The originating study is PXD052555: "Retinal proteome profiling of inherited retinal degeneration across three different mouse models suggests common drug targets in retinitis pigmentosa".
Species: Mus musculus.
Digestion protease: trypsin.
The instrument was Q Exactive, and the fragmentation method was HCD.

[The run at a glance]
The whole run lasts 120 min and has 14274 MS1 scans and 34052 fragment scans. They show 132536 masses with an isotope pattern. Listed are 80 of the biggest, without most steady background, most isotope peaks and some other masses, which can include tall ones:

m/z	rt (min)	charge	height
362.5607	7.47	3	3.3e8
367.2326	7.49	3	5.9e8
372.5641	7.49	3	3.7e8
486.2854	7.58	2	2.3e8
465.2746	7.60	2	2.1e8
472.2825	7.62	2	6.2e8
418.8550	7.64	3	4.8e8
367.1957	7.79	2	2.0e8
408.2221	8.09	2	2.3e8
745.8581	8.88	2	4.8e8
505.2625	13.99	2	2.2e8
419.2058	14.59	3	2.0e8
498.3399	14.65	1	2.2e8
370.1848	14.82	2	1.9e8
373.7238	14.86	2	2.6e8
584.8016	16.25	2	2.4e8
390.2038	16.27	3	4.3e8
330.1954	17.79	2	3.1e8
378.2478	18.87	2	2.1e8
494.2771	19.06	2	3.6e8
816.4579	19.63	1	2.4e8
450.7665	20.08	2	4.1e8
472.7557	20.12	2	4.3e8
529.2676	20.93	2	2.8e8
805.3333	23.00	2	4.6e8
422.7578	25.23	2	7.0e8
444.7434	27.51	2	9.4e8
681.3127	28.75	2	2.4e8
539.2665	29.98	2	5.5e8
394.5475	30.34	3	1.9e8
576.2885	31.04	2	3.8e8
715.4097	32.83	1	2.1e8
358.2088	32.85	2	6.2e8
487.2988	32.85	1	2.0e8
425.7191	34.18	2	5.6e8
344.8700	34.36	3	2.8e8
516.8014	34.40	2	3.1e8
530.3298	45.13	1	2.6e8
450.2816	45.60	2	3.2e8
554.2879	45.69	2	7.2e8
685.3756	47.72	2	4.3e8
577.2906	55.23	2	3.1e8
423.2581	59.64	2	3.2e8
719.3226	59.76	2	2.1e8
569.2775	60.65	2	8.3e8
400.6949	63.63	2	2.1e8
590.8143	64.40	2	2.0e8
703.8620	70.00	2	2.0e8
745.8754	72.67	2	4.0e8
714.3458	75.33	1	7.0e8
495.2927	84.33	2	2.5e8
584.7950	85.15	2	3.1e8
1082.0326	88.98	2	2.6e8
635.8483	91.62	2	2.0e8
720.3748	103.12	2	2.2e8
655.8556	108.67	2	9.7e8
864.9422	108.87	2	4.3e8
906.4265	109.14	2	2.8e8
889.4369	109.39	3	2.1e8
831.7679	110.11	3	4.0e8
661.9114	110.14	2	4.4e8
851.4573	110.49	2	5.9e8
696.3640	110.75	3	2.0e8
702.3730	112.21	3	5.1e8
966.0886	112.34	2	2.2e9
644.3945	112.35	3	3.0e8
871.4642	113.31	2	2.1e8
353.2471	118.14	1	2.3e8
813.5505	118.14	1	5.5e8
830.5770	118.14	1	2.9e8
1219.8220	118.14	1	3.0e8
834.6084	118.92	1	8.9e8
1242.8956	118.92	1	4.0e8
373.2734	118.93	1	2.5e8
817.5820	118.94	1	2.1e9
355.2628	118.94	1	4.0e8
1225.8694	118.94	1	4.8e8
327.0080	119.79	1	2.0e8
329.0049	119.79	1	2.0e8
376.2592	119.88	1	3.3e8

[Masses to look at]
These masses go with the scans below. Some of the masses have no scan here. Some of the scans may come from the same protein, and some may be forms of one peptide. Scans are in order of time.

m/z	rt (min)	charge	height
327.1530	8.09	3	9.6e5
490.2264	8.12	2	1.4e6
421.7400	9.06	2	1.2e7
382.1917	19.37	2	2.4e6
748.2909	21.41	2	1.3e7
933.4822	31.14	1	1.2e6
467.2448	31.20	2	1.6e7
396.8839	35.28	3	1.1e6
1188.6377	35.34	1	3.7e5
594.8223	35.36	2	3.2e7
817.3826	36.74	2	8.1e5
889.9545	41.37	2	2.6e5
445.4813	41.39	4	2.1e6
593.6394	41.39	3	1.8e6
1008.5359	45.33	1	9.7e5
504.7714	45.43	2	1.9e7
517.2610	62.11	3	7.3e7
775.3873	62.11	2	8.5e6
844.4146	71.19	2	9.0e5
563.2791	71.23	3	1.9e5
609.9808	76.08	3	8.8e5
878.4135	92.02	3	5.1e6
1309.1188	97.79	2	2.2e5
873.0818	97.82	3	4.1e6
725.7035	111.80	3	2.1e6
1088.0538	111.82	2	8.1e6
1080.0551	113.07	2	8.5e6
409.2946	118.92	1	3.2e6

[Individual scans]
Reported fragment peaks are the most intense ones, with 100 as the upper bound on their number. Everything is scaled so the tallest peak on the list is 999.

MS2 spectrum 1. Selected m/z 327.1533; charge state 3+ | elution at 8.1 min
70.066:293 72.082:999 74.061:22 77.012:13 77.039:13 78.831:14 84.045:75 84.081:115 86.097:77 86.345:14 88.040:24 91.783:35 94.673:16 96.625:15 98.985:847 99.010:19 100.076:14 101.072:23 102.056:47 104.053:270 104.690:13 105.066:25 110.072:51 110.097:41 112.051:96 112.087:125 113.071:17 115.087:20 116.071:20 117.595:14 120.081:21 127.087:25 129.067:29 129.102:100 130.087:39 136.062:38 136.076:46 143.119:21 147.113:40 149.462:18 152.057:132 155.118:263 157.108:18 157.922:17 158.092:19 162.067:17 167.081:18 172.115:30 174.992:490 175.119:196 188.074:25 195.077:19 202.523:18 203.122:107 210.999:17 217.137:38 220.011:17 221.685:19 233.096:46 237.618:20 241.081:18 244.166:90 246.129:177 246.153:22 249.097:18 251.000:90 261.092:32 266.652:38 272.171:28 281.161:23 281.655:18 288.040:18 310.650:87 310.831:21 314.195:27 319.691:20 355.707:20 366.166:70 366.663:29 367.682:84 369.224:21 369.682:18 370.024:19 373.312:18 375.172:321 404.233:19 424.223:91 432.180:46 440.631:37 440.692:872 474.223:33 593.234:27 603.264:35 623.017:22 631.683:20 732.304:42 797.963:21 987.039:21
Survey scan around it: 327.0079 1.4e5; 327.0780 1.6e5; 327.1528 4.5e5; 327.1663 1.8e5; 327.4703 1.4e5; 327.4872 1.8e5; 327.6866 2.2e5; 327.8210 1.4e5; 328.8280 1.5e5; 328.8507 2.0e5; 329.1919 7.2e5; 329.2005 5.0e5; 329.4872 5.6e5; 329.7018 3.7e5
Fragment assignments:
immonium V	72.082
y6²⁺	440.692
y5²⁺	375.172
immonium M	104.053
y1	175.119
y3²⁺	246.129
immonium R-NH3	112.087
a2	203.122
y4²⁺	310.650
immonium E-H2O	84.045
y5-H2O²⁺	366.166
immonium E	102.056
int ME-CO	233.096
y6-NH3²⁺	432.180
y5-NH3	732.304
y4-NH3	603.264
y3-NH3	474.223
int ME	261.092
y5-NH3²⁺	366.663
y2-NH3	314.195
y3-NH3²⁺	237.618
y1-NH3	158.092
y1-H2O	157.108
Top candidate: VMEEC[+57.0215]RR
Certainty: almost certain, 99%
From: Vesicle-associated membrane protein-associated protein B (Vapb, Q9QY76)

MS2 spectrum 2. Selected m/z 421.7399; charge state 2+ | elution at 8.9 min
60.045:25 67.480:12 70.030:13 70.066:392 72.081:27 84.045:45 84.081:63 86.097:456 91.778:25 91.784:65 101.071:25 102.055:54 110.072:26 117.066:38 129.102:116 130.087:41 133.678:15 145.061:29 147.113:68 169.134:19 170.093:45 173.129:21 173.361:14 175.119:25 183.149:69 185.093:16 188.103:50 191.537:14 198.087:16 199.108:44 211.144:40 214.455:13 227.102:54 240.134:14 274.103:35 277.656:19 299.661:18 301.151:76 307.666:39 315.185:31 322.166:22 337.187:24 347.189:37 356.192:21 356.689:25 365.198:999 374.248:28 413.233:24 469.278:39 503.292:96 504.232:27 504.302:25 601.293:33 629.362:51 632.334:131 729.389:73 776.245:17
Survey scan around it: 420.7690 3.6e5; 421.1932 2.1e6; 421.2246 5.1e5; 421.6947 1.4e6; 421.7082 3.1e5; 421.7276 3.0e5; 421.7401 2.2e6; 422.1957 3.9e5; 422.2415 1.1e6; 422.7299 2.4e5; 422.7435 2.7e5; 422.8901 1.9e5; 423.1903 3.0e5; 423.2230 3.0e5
Fragment assignments:
y6²⁺	365.198
immonium L/I	86.097
immonium P	70.066
y5	632.334
y1-H2O	129.102
y4	503.292
y6	729.389
a2	183.149
y1	147.113
immonium K-NH3	84.081
int PE	227.102
immonium E	102.055
immonium E-H2O	84.045
int PE-CO	199.108
y1-NH3	130.087
b2	211.144
y5-H2O²⁺	307.666
y3	374.248
y6-NH3²⁺	356.689
precursor-NH3²⁺	413.233
y6-H2O²⁺	356.192
Top candidate: LPEEARK
Certainty: more likely than not, 80%
Not ruled out: something unlisted [less likely, 20%]
From: Glucose-6-phosphate isomerase (Gpi, P06745), if the peptide is right

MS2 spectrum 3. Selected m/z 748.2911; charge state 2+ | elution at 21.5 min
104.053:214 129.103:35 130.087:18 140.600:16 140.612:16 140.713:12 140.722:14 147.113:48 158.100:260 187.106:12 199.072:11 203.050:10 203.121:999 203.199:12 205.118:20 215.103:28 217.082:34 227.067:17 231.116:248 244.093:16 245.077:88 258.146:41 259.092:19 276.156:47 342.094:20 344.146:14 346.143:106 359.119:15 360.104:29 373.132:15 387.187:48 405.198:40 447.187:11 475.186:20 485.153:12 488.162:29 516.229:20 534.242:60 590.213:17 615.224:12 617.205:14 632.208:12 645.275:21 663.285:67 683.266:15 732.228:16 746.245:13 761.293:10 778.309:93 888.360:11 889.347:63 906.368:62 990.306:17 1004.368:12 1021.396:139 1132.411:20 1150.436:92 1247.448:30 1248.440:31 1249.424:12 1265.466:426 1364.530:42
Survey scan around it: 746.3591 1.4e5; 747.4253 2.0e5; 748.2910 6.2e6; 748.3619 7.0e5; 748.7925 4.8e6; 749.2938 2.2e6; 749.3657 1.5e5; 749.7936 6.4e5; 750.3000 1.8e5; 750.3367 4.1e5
Fragment assignments:
a2	203.121
y10	1265.466
b2	231.116
immonium M	104.053
y8	1021.396
b3	346.143
y6	778.309
y9	1150.436
int DE	245.077
y5	663.285
y7-NH3	889.347
y7	906.368
y4	534.242
y1	147.113
y3-H2O	387.187
y2	276.156
y11	1364.530
y2-H2O	258.146
y3	405.198
y1-H2O	129.103
int DE-CO	217.082
y10-NH3	1248.440
y10-H2O	1247.448
int DEDQ	488.162
int DED	360.104
int VD	215.103
y5-H2O	645.275
int DED-H2O	342.094
b4	475.186
y4-H2O	516.229
int EE	259.092
y1-NH3	130.087
int DE-H2O	227.067
b5	590.213
int DQ	244.093
int EDQ	373.132
int DQD	359.119
int VDE	344.146
y8-NH3	1004.368
int VD-CO	187.106
y7-H2O	888.360
a4	447.187
Top candidate: MVDEDQDEEEEK
Certainty: almost certain, 99%
From: Complexin-4 (Cplx4, Q80WM3)

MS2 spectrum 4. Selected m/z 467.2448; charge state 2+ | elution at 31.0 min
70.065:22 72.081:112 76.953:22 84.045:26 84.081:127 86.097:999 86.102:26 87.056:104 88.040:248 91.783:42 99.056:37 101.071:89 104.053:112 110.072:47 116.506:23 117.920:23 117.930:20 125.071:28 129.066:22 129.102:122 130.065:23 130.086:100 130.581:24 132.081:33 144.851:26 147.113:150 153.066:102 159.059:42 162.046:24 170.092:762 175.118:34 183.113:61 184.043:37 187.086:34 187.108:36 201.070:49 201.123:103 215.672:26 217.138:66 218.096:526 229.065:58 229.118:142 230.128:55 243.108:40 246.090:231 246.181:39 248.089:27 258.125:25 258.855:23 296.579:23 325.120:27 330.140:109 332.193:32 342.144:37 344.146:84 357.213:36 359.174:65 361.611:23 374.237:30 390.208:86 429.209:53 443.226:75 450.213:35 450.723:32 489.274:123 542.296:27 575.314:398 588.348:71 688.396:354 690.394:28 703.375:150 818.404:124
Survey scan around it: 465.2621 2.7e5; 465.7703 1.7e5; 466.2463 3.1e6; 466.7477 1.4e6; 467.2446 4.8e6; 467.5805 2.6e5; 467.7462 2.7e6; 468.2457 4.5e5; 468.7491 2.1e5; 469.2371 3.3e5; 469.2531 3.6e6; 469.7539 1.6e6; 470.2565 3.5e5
Fragment assignments:
immonium L/I	86.097
a2	218.096
y5	575.314
y6	688.396
b2	246.090
y1	147.113
immonium K-NH3	84.081
y1-H2O	129.102
immonium V	72.081
immonium M	104.053
int SNQ	330.140
a1	87.056
int IS	201.123
y1-NH3	130.086
immonium Q	101.071
int ISNQ	443.226
b3	359.174
int IS-H2O	183.113
b2-NH3	229.065
int SNQV	429.209
int NQ	243.108
y2	246.181
b3-NH3	342.144
y3-NH3	357.213
y3	374.237
immonium Q-NH3	84.045
Top candidate: NMISNQVK
Certainty: almost certain, 99%
From: Complexin-4 (Cplx4, Q80WM3)

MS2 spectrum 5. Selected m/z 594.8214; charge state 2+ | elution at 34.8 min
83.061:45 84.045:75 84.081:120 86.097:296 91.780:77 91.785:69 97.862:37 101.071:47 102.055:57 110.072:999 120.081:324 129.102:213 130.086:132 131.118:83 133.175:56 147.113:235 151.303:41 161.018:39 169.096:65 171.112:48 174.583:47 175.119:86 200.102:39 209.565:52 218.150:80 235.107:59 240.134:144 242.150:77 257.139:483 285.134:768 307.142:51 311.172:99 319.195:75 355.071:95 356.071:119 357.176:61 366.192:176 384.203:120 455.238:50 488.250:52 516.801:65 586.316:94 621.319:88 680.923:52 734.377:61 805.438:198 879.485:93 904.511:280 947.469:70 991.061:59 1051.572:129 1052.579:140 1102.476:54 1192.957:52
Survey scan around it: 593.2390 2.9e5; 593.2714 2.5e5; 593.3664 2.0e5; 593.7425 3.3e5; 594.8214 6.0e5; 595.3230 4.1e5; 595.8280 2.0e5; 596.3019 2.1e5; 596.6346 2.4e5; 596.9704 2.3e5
Fragment assignments:
immonium H	110.072
b2	285.134
a2	257.139
immonium F	120.081
immonium L/I	86.097
y9	904.511
y1	147.113
y1-H2O	129.102
y8	805.438
b3-H2O	366.192
y10 M+1	1052.579
y1-NH3	130.086
y10	1051.572
b3	384.203
immonium K-NH3	84.081
precursor-NH3²⁺	586.316
y6	621.319
y2	218.150
y3	319.195
b4	455.238
int VA	171.112
Top candidate: HFVALSTNTAK
Certainty: almost certain, 99%
From: Glucose-6-phosphate isomerase (Gpi, P06745)

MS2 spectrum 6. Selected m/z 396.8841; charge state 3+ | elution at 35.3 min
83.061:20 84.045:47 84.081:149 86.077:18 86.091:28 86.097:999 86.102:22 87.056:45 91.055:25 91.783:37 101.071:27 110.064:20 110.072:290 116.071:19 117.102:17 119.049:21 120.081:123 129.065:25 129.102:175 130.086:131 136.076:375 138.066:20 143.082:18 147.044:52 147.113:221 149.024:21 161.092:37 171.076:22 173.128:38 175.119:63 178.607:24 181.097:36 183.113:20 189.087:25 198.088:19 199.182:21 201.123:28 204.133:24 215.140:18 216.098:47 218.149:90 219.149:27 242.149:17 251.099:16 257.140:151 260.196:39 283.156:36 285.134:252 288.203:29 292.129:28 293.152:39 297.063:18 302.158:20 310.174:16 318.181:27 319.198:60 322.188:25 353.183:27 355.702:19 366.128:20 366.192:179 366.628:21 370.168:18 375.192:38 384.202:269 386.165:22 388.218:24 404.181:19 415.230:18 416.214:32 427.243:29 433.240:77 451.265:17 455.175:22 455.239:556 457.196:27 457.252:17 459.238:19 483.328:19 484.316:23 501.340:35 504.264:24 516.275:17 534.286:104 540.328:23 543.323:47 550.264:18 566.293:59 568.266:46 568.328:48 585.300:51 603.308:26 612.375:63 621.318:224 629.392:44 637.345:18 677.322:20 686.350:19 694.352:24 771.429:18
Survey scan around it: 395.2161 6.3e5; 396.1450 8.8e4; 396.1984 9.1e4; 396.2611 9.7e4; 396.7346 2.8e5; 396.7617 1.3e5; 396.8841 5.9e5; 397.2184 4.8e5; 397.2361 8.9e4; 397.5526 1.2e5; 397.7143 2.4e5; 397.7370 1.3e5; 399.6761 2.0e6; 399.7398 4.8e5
Same neutral mass as scan 5, in a different charge state. The peaks in common include that scan's b2, b3, b4, y1, y2, y3 and y6.
Fragment assignments:
immonium L/I	86.097
b4	455.239
immonium H	110.072
b3	384.202
b2	285.134
y6	621.318
y1	147.113
b3-H2O	366.192
y1-H2O	129.102
a2	257.140
immonium K-NH3	84.081
y1-NH3	130.086
immonium F	120.081
y5	534.286
y2	218.149
y4	433.240
y3	319.198
b5	568.328
int TN	216.098
immonium N	87.056
int ST-CO	161.092
y4-NH3	416.214
a4	427.243
y2-NH3	201.123
y2 M+1	219.149
int FVA	318.181
y6-H2O	603.308
int ST	189.087
a5	540.328
int ST-H2O	171.076
y6-H2O²⁺	302.158
int TN-H2O	198.088
y4-H2O	415.230
b6-H2O	637.345
y5-H2O	516.275
Top candidate: HFVALSTNTAK
Certainty: almost certain, 99%
From: Glucose-6-phosphate isomerase (Gpi, P06745)

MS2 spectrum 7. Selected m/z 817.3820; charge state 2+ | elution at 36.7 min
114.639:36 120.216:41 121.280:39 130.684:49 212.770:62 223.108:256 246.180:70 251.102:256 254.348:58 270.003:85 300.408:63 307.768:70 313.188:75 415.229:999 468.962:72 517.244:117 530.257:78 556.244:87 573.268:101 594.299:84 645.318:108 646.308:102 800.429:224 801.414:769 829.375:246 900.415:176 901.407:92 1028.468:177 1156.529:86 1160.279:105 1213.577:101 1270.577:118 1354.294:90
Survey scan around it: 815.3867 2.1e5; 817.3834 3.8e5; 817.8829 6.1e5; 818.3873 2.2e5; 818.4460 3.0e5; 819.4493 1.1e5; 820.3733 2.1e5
Fragment assignments:
y4	415.229
b2	251.102
a2	223.108
y10	829.375
y13	1028.468
y11	900.415
y17	1270.577
b6-H2O	517.244
b12-H2O	901.407
y15	1156.529
y5	530.257
Top candidate: SYLGGGAGAAGGGGADPGNK
Certainty: highly likely, 90%
From: Transcriptional repressor protein YY1 (Yy1, Q00899)

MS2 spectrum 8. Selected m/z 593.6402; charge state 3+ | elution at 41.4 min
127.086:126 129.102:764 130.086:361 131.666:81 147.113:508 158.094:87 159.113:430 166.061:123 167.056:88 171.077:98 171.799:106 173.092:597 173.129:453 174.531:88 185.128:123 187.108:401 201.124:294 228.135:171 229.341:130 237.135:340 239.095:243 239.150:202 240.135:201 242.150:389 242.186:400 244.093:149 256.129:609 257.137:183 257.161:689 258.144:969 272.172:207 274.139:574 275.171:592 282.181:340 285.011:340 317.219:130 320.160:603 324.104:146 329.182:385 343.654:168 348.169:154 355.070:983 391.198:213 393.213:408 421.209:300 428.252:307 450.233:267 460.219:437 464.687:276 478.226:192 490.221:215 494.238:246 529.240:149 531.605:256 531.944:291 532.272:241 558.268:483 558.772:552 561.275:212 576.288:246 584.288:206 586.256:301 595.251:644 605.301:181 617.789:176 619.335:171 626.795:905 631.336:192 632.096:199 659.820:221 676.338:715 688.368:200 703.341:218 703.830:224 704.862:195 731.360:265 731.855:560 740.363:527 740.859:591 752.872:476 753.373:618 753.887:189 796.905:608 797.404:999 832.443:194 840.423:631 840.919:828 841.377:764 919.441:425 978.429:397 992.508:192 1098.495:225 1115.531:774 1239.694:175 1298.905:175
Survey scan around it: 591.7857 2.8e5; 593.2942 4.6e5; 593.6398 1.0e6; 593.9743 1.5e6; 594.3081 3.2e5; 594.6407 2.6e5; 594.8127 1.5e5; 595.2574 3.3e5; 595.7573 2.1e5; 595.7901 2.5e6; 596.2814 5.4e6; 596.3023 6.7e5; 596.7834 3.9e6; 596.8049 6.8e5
Fragment assignments:
y13²⁺ M+1	797.404
y2-NH3	258.144
y10²⁺	626.795
y14²⁺ M+1	840.919
y9	1115.531
y1-H2O	129.102
y11²⁺	676.338
y2-H2O	257.161
y14²⁺	840.423
b13²⁺ M+1	753.373
y13²⁺	796.905
y2	275.171
y12²⁺ M+1	740.859
y12-NH3²⁺	731.855
y9²⁺ M+1	558.772
y12²⁺	740.363
y1	147.113
y9²⁺	558.268
b13²⁺	752.872
a2	159.113
b2	187.108
int SLQ	329.182
y1-NH3	130.086
b3-H2O	282.181
b4	428.252
y13³⁺ M+1	531.944
y12-H2O²⁺	731.360
y13³⁺	531.605
y9-NH3	1098.495
y10-H2O²⁺	617.789
Top candidate: VSLQVHPDRVEEDQK
Certainty: almost certain, 99%
From: DnaJ homolog subfamily C member 9 (Dnajc9, Q91WN1)

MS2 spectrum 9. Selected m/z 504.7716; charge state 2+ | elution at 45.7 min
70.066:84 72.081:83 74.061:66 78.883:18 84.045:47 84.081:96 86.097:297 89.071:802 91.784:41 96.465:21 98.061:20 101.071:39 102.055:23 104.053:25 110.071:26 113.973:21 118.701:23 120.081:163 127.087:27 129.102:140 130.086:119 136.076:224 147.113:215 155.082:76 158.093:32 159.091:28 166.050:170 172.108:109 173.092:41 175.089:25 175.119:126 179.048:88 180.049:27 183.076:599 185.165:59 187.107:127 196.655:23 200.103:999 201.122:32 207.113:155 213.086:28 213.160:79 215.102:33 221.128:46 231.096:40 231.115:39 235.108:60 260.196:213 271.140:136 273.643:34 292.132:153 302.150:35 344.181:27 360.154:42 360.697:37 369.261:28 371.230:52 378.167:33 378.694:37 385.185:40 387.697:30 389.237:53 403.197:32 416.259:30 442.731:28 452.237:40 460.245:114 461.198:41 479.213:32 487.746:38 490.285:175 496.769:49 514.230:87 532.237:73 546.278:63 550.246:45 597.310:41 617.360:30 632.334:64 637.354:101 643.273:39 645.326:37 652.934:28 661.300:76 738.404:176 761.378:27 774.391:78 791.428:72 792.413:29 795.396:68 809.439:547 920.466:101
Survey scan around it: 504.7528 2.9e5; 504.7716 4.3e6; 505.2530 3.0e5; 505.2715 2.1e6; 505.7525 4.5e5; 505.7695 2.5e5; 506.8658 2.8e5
Fragment assignments:
b2	200.103
b2-NH3	183.076
y7	809.439
immonium L/I	86.097
y1	147.113
y2	260.196
y6	738.404
y4	490.285
immonium F	120.081
y1-H2O	129.102
b3	271.140
y1-NH3	130.086
y8-H2O²⁺	460.245
a2	172.108
y5	637.354
y8-NH3	920.466
immonium K-NH3	84.081
int AT-H2O	155.082
y7-H2O	791.428
immonium T	74.061
y3	389.237
y3-H2O	371.230
immonium E-H2O	84.045
int FTE-H2O	360.154
int AT	173.092
int TE	231.096
immonium Q	101.071
y6-H2O²⁺	360.697
int FTE	378.167
int TFTE	479.213
y7-NH3	792.413
int TE-H2O	213.086
int TEI	344.181
immonium E	102.055
Top candidate: AQATFTEIK
Certainty: almost certain, 99%
From: Complexin-4 (Cplx4, Q80WM3)

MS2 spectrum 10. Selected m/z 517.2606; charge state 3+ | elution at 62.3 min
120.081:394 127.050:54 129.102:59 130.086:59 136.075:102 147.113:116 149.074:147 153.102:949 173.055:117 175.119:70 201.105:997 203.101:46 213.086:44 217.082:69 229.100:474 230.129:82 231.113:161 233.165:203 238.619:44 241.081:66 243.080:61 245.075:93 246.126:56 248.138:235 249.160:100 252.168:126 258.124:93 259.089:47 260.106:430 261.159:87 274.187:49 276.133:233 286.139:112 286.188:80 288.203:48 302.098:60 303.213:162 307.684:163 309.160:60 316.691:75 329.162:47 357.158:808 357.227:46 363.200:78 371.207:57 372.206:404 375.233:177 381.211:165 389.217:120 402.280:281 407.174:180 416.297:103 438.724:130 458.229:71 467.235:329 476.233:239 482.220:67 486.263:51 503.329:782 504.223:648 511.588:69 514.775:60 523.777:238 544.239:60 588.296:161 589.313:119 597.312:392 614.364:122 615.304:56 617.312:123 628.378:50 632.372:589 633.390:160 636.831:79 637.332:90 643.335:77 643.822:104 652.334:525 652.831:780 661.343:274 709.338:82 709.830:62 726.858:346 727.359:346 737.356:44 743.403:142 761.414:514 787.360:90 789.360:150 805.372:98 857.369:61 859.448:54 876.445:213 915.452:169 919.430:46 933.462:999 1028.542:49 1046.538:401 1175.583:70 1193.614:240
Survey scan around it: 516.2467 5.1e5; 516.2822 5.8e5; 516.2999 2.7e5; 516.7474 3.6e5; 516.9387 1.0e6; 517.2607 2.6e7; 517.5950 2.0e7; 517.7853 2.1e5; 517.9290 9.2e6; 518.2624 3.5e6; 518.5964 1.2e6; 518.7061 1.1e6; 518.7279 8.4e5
Fragment assignments:
y8	933.462
a2	201.105
b3	357.158
y4	503.329
y11-NH3²⁺	652.831
b4	504.223
y5	632.372
y11-H2O²⁺	652.334
y6	761.414
b2	229.100
int MQ	260.106
y6-H2O²⁺	372.206
y9	1046.538
immonium F	120.081
y10²⁺	597.312
y12²⁺ M+1	727.359
y12²⁺	726.858
y8²⁺	467.235
y3	402.280
y11²⁺	661.343
y10	1193.614
a4	476.233
y9²⁺	523.777
int QF-CO	248.138
int QF	276.133
y7	876.445
int FL-CO	233.165
int MQF	407.174
y8-H2O	915.452
y6²⁺	381.211
y5-H2O²⁺	307.684
y2	303.213
b7	789.360
y6-H2O	743.403
y7²⁺	438.724
y4²⁺	252.168
b5	617.312
y5-H2O	614.364
int QFL	389.217
a5	589.313
int GD	173.055
y1	147.113
int LGD	286.139
int DE	245.075
int FL	261.159
y2-NH3	286.188
y5²⁺	316.691
y8-H2O²⁺	458.229
int DE-CO	217.082
precursor-NH3³⁺	511.588
y9-H2O²⁺	514.775
int GDE	302.098
y1-NH3	130.086
y1-H2O	129.102
int ETVR	486.263
y9-H2O	1028.542
a3	329.162
int TVR	357.227
Top candidate: PMQFLGDEETVRK
Certainty: almost certain, 99%
From: Phosphoglycerate mutase 1 (Pgam1, Q9DBJ1)

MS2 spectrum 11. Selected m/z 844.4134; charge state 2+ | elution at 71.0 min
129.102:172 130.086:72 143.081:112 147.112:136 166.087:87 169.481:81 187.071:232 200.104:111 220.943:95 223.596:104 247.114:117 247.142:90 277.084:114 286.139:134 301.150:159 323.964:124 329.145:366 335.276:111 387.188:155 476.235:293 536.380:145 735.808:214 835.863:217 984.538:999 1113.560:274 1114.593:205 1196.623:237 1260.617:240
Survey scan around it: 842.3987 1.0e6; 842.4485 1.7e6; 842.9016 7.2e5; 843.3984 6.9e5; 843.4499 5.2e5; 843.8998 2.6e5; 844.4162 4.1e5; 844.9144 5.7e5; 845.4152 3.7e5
Fragment assignments:
y9	984.538
b4	329.145
y4	476.235
y10	1113.560
y11	1260.617
y11-CH4SO	1196.623
int GE	187.071
y1-H2O	129.102
a4	301.150
y3-H2O	387.188
y1	147.112
int GEV	286.139
int M[+15.9949]E	277.084
b2	143.081
b3	200.104
y1-NH3	130.086
Top candidate: AAGEVM[+15.9949]EPANLLAEEK
Certainty: almost certain, 99%
From: V-type proton ATPase subunit D (Atp6v1d, P57746)

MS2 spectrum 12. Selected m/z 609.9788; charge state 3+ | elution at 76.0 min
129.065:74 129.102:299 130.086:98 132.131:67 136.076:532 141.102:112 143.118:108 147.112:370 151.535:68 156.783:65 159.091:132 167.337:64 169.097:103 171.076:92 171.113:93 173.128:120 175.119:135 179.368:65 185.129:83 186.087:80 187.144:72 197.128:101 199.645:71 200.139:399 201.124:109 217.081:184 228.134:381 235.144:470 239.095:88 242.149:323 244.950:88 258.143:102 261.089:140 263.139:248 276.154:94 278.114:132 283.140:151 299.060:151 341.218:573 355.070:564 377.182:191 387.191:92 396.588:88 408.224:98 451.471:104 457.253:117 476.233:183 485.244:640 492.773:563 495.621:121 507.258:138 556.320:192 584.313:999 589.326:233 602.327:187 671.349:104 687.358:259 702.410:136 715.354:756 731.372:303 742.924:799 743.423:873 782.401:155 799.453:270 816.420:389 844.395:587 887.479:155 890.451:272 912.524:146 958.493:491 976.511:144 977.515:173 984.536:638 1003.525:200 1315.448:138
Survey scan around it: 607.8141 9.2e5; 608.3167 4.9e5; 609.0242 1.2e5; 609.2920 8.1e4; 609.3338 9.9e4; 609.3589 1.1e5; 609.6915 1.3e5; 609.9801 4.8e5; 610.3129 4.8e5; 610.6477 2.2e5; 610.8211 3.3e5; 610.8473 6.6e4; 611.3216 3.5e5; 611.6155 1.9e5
Against scan 11, this peptide measures about 140.10 Da heavier. The peaks in common include scan 11's y1, y4 and y9.
Fragment assignments:
b6	584.313
b7	715.354
b5	485.244
y9	984.536
b8	844.395
y9²⁺	492.773
y1	147.112
y1-H2O	129.102
a7	687.358
y5	589.326
a6	556.320
y4	476.233
y8	887.479
int PAN	283.140
y6	702.410
a5	457.253
y2-H2O	258.143
y1-NH3	130.086
y2	276.154
y3-H2O	387.191
Top candidate: RAAGEVMEPANLLAEEK
Certainty: almost certain, 99%
From: V-type proton ATPase subunit D (Atp6v1d, P57746)
Likely also present: VYNIEFNPPK [z=2] - b2 263.139, y3 341.218, b3 377.182, y5 602.327, y6 731.372, y8 958.493

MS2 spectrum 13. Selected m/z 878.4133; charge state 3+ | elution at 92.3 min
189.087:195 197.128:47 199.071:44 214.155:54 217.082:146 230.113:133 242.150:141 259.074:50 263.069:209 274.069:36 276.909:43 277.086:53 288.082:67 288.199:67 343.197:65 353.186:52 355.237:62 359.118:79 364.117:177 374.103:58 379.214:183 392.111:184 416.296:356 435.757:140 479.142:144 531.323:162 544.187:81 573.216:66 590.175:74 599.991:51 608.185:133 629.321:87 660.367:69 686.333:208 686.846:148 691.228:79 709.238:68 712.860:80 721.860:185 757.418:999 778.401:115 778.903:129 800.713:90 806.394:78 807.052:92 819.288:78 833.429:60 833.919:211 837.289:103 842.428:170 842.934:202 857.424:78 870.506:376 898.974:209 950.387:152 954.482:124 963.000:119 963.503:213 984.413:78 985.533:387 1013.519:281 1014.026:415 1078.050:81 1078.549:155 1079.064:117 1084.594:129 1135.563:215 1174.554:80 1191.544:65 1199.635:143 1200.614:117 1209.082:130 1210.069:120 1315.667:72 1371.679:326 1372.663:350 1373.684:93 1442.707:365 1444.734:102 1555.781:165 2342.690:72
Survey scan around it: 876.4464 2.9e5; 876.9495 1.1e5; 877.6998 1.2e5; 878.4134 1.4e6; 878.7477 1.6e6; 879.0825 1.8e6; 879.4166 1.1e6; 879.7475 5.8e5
Fragment assignments:
y6	757.418
y18²⁺ M+1	1014.026
y8	985.533
y7	870.506
y13	1442.707
y3	416.296
y12	1371.679
y18²⁺	1013.519
y20²⁺	1135.563
y17²⁺ M+1	963.503
y15-NH3²⁺	833.919
int M[+15.9949]D	263.069
y16²⁺	898.974
y12²⁺	686.333
y15²⁺ M+1	842.934
a2	189.087
y13²⁺	721.860
int EM[+15.9949]D	392.111
y6²⁺	379.214
b3	364.117
y15²⁺	842.428
y14	1555.781
y4	531.323
y19²⁺ M+1	1078.549
b8	950.387
b2	217.082
b4	479.142
y10	1199.635
int QI	242.150
y7²⁺	435.757
int TQ	230.113
b5	608.185
y21²⁺	1209.082
y9	1084.594
y14²⁺ M+1	778.903
y17-NH3²⁺	954.482
y17²⁺	963.000
y14²⁺	778.401
b7	837.289
b5-CH4SO	544.187
y19²⁺	1078.050
y13-H2O²⁺	712.860
b6-H2O	691.228
int AGDD	359.118
b7-H2O	819.288
b5-H2O	590.175
y5	660.367
b6	709.238
int GDD	288.082
int TQI	343.197
y15-H2O²⁺	833.429
int EM[+15.9949]D-H2O	374.103
int QI-CO	214.155
int EM[+15.9949]	277.086
int EM[+15.9949]-H2O	259.074
b2-H2O	199.071
Top candidate: SEM[+15.9949]DETQIQLAGDDVDLPEDLRK
Certainty: almost certain, 99%
From: Complexin-4 (Cplx4, Q80WM3)

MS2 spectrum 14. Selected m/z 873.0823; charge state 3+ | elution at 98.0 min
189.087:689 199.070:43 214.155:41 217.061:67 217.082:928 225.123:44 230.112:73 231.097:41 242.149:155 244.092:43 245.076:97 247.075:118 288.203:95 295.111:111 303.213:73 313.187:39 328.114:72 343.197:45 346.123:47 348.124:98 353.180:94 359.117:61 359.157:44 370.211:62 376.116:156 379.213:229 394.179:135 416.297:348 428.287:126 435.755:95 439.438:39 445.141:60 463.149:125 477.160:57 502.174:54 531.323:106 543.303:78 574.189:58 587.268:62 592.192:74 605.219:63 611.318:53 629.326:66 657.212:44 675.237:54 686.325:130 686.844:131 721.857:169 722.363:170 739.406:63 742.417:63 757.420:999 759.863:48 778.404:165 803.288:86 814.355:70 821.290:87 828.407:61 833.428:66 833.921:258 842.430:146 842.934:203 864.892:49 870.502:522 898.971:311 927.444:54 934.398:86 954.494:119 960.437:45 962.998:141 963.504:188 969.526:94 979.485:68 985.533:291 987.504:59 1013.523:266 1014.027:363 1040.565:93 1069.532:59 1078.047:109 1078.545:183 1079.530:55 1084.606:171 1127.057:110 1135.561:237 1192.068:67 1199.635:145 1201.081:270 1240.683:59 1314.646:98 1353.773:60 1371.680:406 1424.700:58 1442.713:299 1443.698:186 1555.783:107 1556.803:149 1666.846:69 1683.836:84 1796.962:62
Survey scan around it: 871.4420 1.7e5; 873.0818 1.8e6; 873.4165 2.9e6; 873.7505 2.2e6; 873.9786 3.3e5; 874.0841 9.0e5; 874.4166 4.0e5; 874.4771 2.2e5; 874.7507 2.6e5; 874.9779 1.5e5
Compared with scan 13, this peptide measures about 15.99 Da lighter. Recurring here: scan 13's y14, y14²⁺, y15²⁺, y16²⁺, y17²⁺, y18²⁺, y19²⁺ and y20²⁺. Moved by the same mass, divided by the ion's charge: scan 13's b3 to 348.124, b4 to 463.149, b5 to 592.192, b7 to 821.290, y21²⁺ to 1201.081.
Fragment assignments:
y6	757.420
b2	217.082
a2	189.087
y7	870.502
y12	1371.680
y18²⁺ M+1	1014.027
y3	416.297
y16²⁺	898.971
y13	1442.713
y8	985.533
y21²⁺	1201.081
y18²⁺	1013.523
y15-NH3²⁺	833.921
y20²⁺	1135.561
y6²⁺	379.213
y15²⁺ M+1	842.934
y17²⁺ M+1	963.504
y19²⁺ M+1	1078.545
y9	1084.606
y13²⁺ M+1	722.363
y13²⁺	721.857
y14²⁺	778.404
int EMD	376.116
int QI	242.149
y15²⁺	842.430
y10	1199.635
y17²⁺	962.998
b4	463.149
y17-NH3²⁺	954.494
int MD	247.075
y20-NH3²⁺	1127.057
y19²⁺	1078.047
y14	1555.783
y4	531.323
y11	1314.646
b3	348.124
int DE	245.076
y7²⁺	435.755
b7	821.290
b7-H2O	803.288
y15	1683.836
b5	592.192
y2	303.213
int TQ	230.112
int DET-H2O	328.114
y15-NH3	1666.846
y21-H2O²⁺	1192.068
y15-H2O²⁺	833.428
y6-H2O	739.406
y6-H2O²⁺	370.211
int AGDD	359.117
b4-H2O	445.141
y19-NH3²⁺	1069.532
y13-H2O	1424.700
b6-H2O	675.237
int PEDLR	611.318
int DET	346.123
int TQI	343.197
int ETQ	359.157
b2-H2O	199.070
int AGD	244.092
int QI-CO	214.155
int ET	231.097
int QLA	313.187
Top candidate: SEMDETQIQLAGDDVDLPEDLRK
Certainty: almost certain, 99%
From: Complexin-4 (Cplx4, Q80WM3)

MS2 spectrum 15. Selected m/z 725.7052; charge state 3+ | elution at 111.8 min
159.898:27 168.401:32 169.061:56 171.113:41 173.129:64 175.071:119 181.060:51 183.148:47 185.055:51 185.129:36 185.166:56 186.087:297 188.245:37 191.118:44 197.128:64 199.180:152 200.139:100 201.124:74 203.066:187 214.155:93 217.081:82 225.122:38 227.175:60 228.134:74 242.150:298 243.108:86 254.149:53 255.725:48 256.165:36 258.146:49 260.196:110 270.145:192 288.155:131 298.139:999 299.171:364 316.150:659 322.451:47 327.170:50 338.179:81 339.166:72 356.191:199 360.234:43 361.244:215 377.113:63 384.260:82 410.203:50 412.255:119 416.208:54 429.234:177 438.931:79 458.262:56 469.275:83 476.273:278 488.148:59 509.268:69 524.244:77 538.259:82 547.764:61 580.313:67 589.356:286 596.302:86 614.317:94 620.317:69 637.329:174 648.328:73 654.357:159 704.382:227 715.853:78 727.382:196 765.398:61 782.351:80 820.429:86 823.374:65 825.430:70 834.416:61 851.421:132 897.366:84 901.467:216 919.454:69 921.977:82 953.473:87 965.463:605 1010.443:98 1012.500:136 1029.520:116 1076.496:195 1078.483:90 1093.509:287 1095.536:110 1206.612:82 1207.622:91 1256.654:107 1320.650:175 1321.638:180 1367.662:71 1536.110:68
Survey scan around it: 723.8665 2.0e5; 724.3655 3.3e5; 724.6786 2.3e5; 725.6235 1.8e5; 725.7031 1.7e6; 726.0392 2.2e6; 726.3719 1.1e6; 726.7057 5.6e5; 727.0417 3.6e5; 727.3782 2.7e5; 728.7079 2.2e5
Fragment assignments:
b3-H2O	298.139
b3	316.150
y8	965.463
int LGQ	299.171
int QL	242.150
int GQ	186.087
y9	1093.509
y5	589.356
y4	476.273
y6	704.382
y8-CH4SO	901.467
y3	361.244
int LQN	356.191
y9-NH3	1076.496
b2	203.066
b4	429.234
y11	1320.650
int IL-CO	199.180
y7	851.421
a3	288.155
int ILGQ	412.255
a2	175.071
y9-CH4SO	1029.520
y2	260.196
y11-CH4SO	1256.654
int NL-CO	200.139
b6	614.317
int QL-CO	214.155
y10 M+1	1207.622
int QN	243.108
b6-H2O	596.302
int LQNL	469.275
y9-H2O²⁺	538.259
y10	1206.612
int DT	217.081
y16-NH3²⁺	921.977
y12-H2O²⁺	715.853
int SI	201.124
int NL	228.134
int SI-CO	173.129
int NM[+15.9949]D	377.113
int IL	227.175
y4-H2O	458.262
b2-H2O	185.055
int LG	171.113
Top candidate: DSILGQLQNLQNM[+15.9949]DLDTIK
Certainty: almost certain, 99%
From: Complexin-4 (Cplx4, Q80WM3)

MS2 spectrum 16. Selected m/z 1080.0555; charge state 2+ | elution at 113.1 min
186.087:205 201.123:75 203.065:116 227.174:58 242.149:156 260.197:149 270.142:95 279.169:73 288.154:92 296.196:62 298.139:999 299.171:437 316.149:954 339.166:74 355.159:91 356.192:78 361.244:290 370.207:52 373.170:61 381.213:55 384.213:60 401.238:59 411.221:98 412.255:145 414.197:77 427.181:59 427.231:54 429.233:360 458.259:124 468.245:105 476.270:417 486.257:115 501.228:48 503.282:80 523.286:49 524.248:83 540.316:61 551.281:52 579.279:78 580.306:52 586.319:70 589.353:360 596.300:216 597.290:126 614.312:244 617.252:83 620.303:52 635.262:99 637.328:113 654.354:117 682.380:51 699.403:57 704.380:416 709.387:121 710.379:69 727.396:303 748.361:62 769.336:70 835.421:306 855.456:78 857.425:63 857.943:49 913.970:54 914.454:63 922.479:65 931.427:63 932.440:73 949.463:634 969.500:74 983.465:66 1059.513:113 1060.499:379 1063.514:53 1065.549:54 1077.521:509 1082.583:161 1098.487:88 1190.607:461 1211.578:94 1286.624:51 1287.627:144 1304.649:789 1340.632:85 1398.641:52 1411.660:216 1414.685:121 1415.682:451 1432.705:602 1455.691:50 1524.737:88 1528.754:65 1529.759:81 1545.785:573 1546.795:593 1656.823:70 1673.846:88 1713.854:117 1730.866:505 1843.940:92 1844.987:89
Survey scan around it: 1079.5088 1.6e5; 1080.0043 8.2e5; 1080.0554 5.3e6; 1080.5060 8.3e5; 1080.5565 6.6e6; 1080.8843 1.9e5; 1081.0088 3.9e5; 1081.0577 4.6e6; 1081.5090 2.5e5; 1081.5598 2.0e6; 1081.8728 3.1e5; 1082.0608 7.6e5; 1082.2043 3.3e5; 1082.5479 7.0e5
Against scan 15, the neutral mass is about 16.00 Da lighter. Recurring here: that scan's b3, b4, b6, y2, y3, y4, y5 and y6. Shifted by that mass: that scan's y7 to 835.421, y8 to 949.463, y9 to 1077.521, y10 to 1190.607, y11 to 1304.649.
Fragment assignments:
b3-H2O	298.139
b3	316.149
y11	1304.649
y8	949.463
y12	1432.705
y13 M+1	1546.795
y13	1545.785
y9	1077.521
y15	1730.866
y10	1190.607
y12-NH3	1415.682
int LGQ	299.171
y4	476.270
y6	704.380
y9-NH3	1060.499
b4	429.233
y5	589.353
y7	835.421
b7	727.396
y3	361.244
b6	614.312
b6-H2O	596.300
int GQ	186.087
b10	1082.583
int QL	242.149
y2	260.197
int ILGQ	412.255
y11-NH3	1287.627
b6-NH3	597.290
y4-H2O	458.259
b7-H2O	709.387
y12-H2O	1414.685
y15-NH3	1713.854
b2	203.065
b5	486.257
y9-H2O	1059.513
b5-H2O	468.245
b4-H2O	411.221
y16	1843.940
a3	288.154
y14	1673.846
y13-NH3 M+1	1529.759
b8	855.456
int LQN	356.192
int SI	201.123
b9	969.500
y8-NH3	932.440
y14-NH3	1656.823
a6	586.319
y16²⁺	922.479
y13-NH3	1528.754
y15-NH3²⁺	857.425
a4	401.238
int IL	227.174
a7	699.403
b10-NH3	1065.549
int GQLQ	427.231
y16-NH3²⁺	913.970
int QLQ	370.207
Top candidate: DSILGQLQNLQNMDLDTIK
Certainty: almost certain, 99%
From: Complexin-4 (Cplx4, Q80WM3)

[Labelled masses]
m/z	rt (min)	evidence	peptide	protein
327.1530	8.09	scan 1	VMEEC[+57.0215]RR	Vapb
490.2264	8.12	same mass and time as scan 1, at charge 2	VMEEC[+57.0215]RR	Vapb
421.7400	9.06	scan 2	LPEEARK (uncertain)	Gpi, if the peptide is right
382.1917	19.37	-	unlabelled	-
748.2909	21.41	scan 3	MVDEDQDEEEEK	Cplx4
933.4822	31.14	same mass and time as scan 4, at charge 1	NMISNQVK	Cplx4
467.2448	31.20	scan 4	NMISNQVK	Cplx4
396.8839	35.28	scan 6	HFVALSTNTAK	Gpi
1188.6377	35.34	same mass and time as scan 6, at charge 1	HFVALSTNTAK	Gpi
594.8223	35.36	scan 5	HFVALSTNTAK	Gpi
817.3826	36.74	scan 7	SYLGGGAGAAGGGGADPGNK	Yy1
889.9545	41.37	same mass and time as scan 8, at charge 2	VSLQVHPDRVEEDQK	Dnajc9
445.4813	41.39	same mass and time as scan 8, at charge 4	VSLQVHPDRVEEDQK	Dnajc9
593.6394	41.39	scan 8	VSLQVHPDRVEEDQK	Dnajc9
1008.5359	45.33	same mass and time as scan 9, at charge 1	AQATFTEIK	Cplx4
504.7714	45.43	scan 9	AQATFTEIK	Cplx4
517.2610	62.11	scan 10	PMQFLGDEETVRK	Pgam1
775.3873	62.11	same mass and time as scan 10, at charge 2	PMQFLGDEETVRK	Pgam1
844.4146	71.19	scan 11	AAGEVM[+15.9949]EPANLLAEEK	Atp6v1d
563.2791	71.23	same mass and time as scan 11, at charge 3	AAGEVM[+15.9949]EPANLLAEEK	Atp6v1d
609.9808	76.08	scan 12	RAAGEVMEPANLLAEEK	Atp6v1d
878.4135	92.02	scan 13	SEM[+15.9949]DETQIQLAGDDVDLPEDLRK	Cplx4
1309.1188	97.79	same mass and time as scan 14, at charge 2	SEMDETQIQLAGDDVDLPEDLRK	Cplx4
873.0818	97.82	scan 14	SEMDETQIQLAGDDVDLPEDLRK	Cplx4
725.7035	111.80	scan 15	DSILGQLQNLQNM[+15.9949]DLDTIK	Cplx4
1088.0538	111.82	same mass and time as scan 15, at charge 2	DSILGQLQNLQNM[+15.9949]DLDTIK	Cplx4
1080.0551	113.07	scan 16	DSILGQLQNLQNMDLDTIK	Cplx4
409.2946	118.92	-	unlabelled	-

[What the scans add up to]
- Scans 3, 4, 9, 13, 14, 15 and 16: 5 peptides of Complexin-4 (Cplx4, Q80WM3). These scans cover residues 7-14, 86-139 and 142-150 of its 160 residues.
- Scans 11 and 12: 2 peptides of V-type proton ATPase subunit D (Atp6v1d, P57746). These scans cover residues 224-240 of its 247 residues.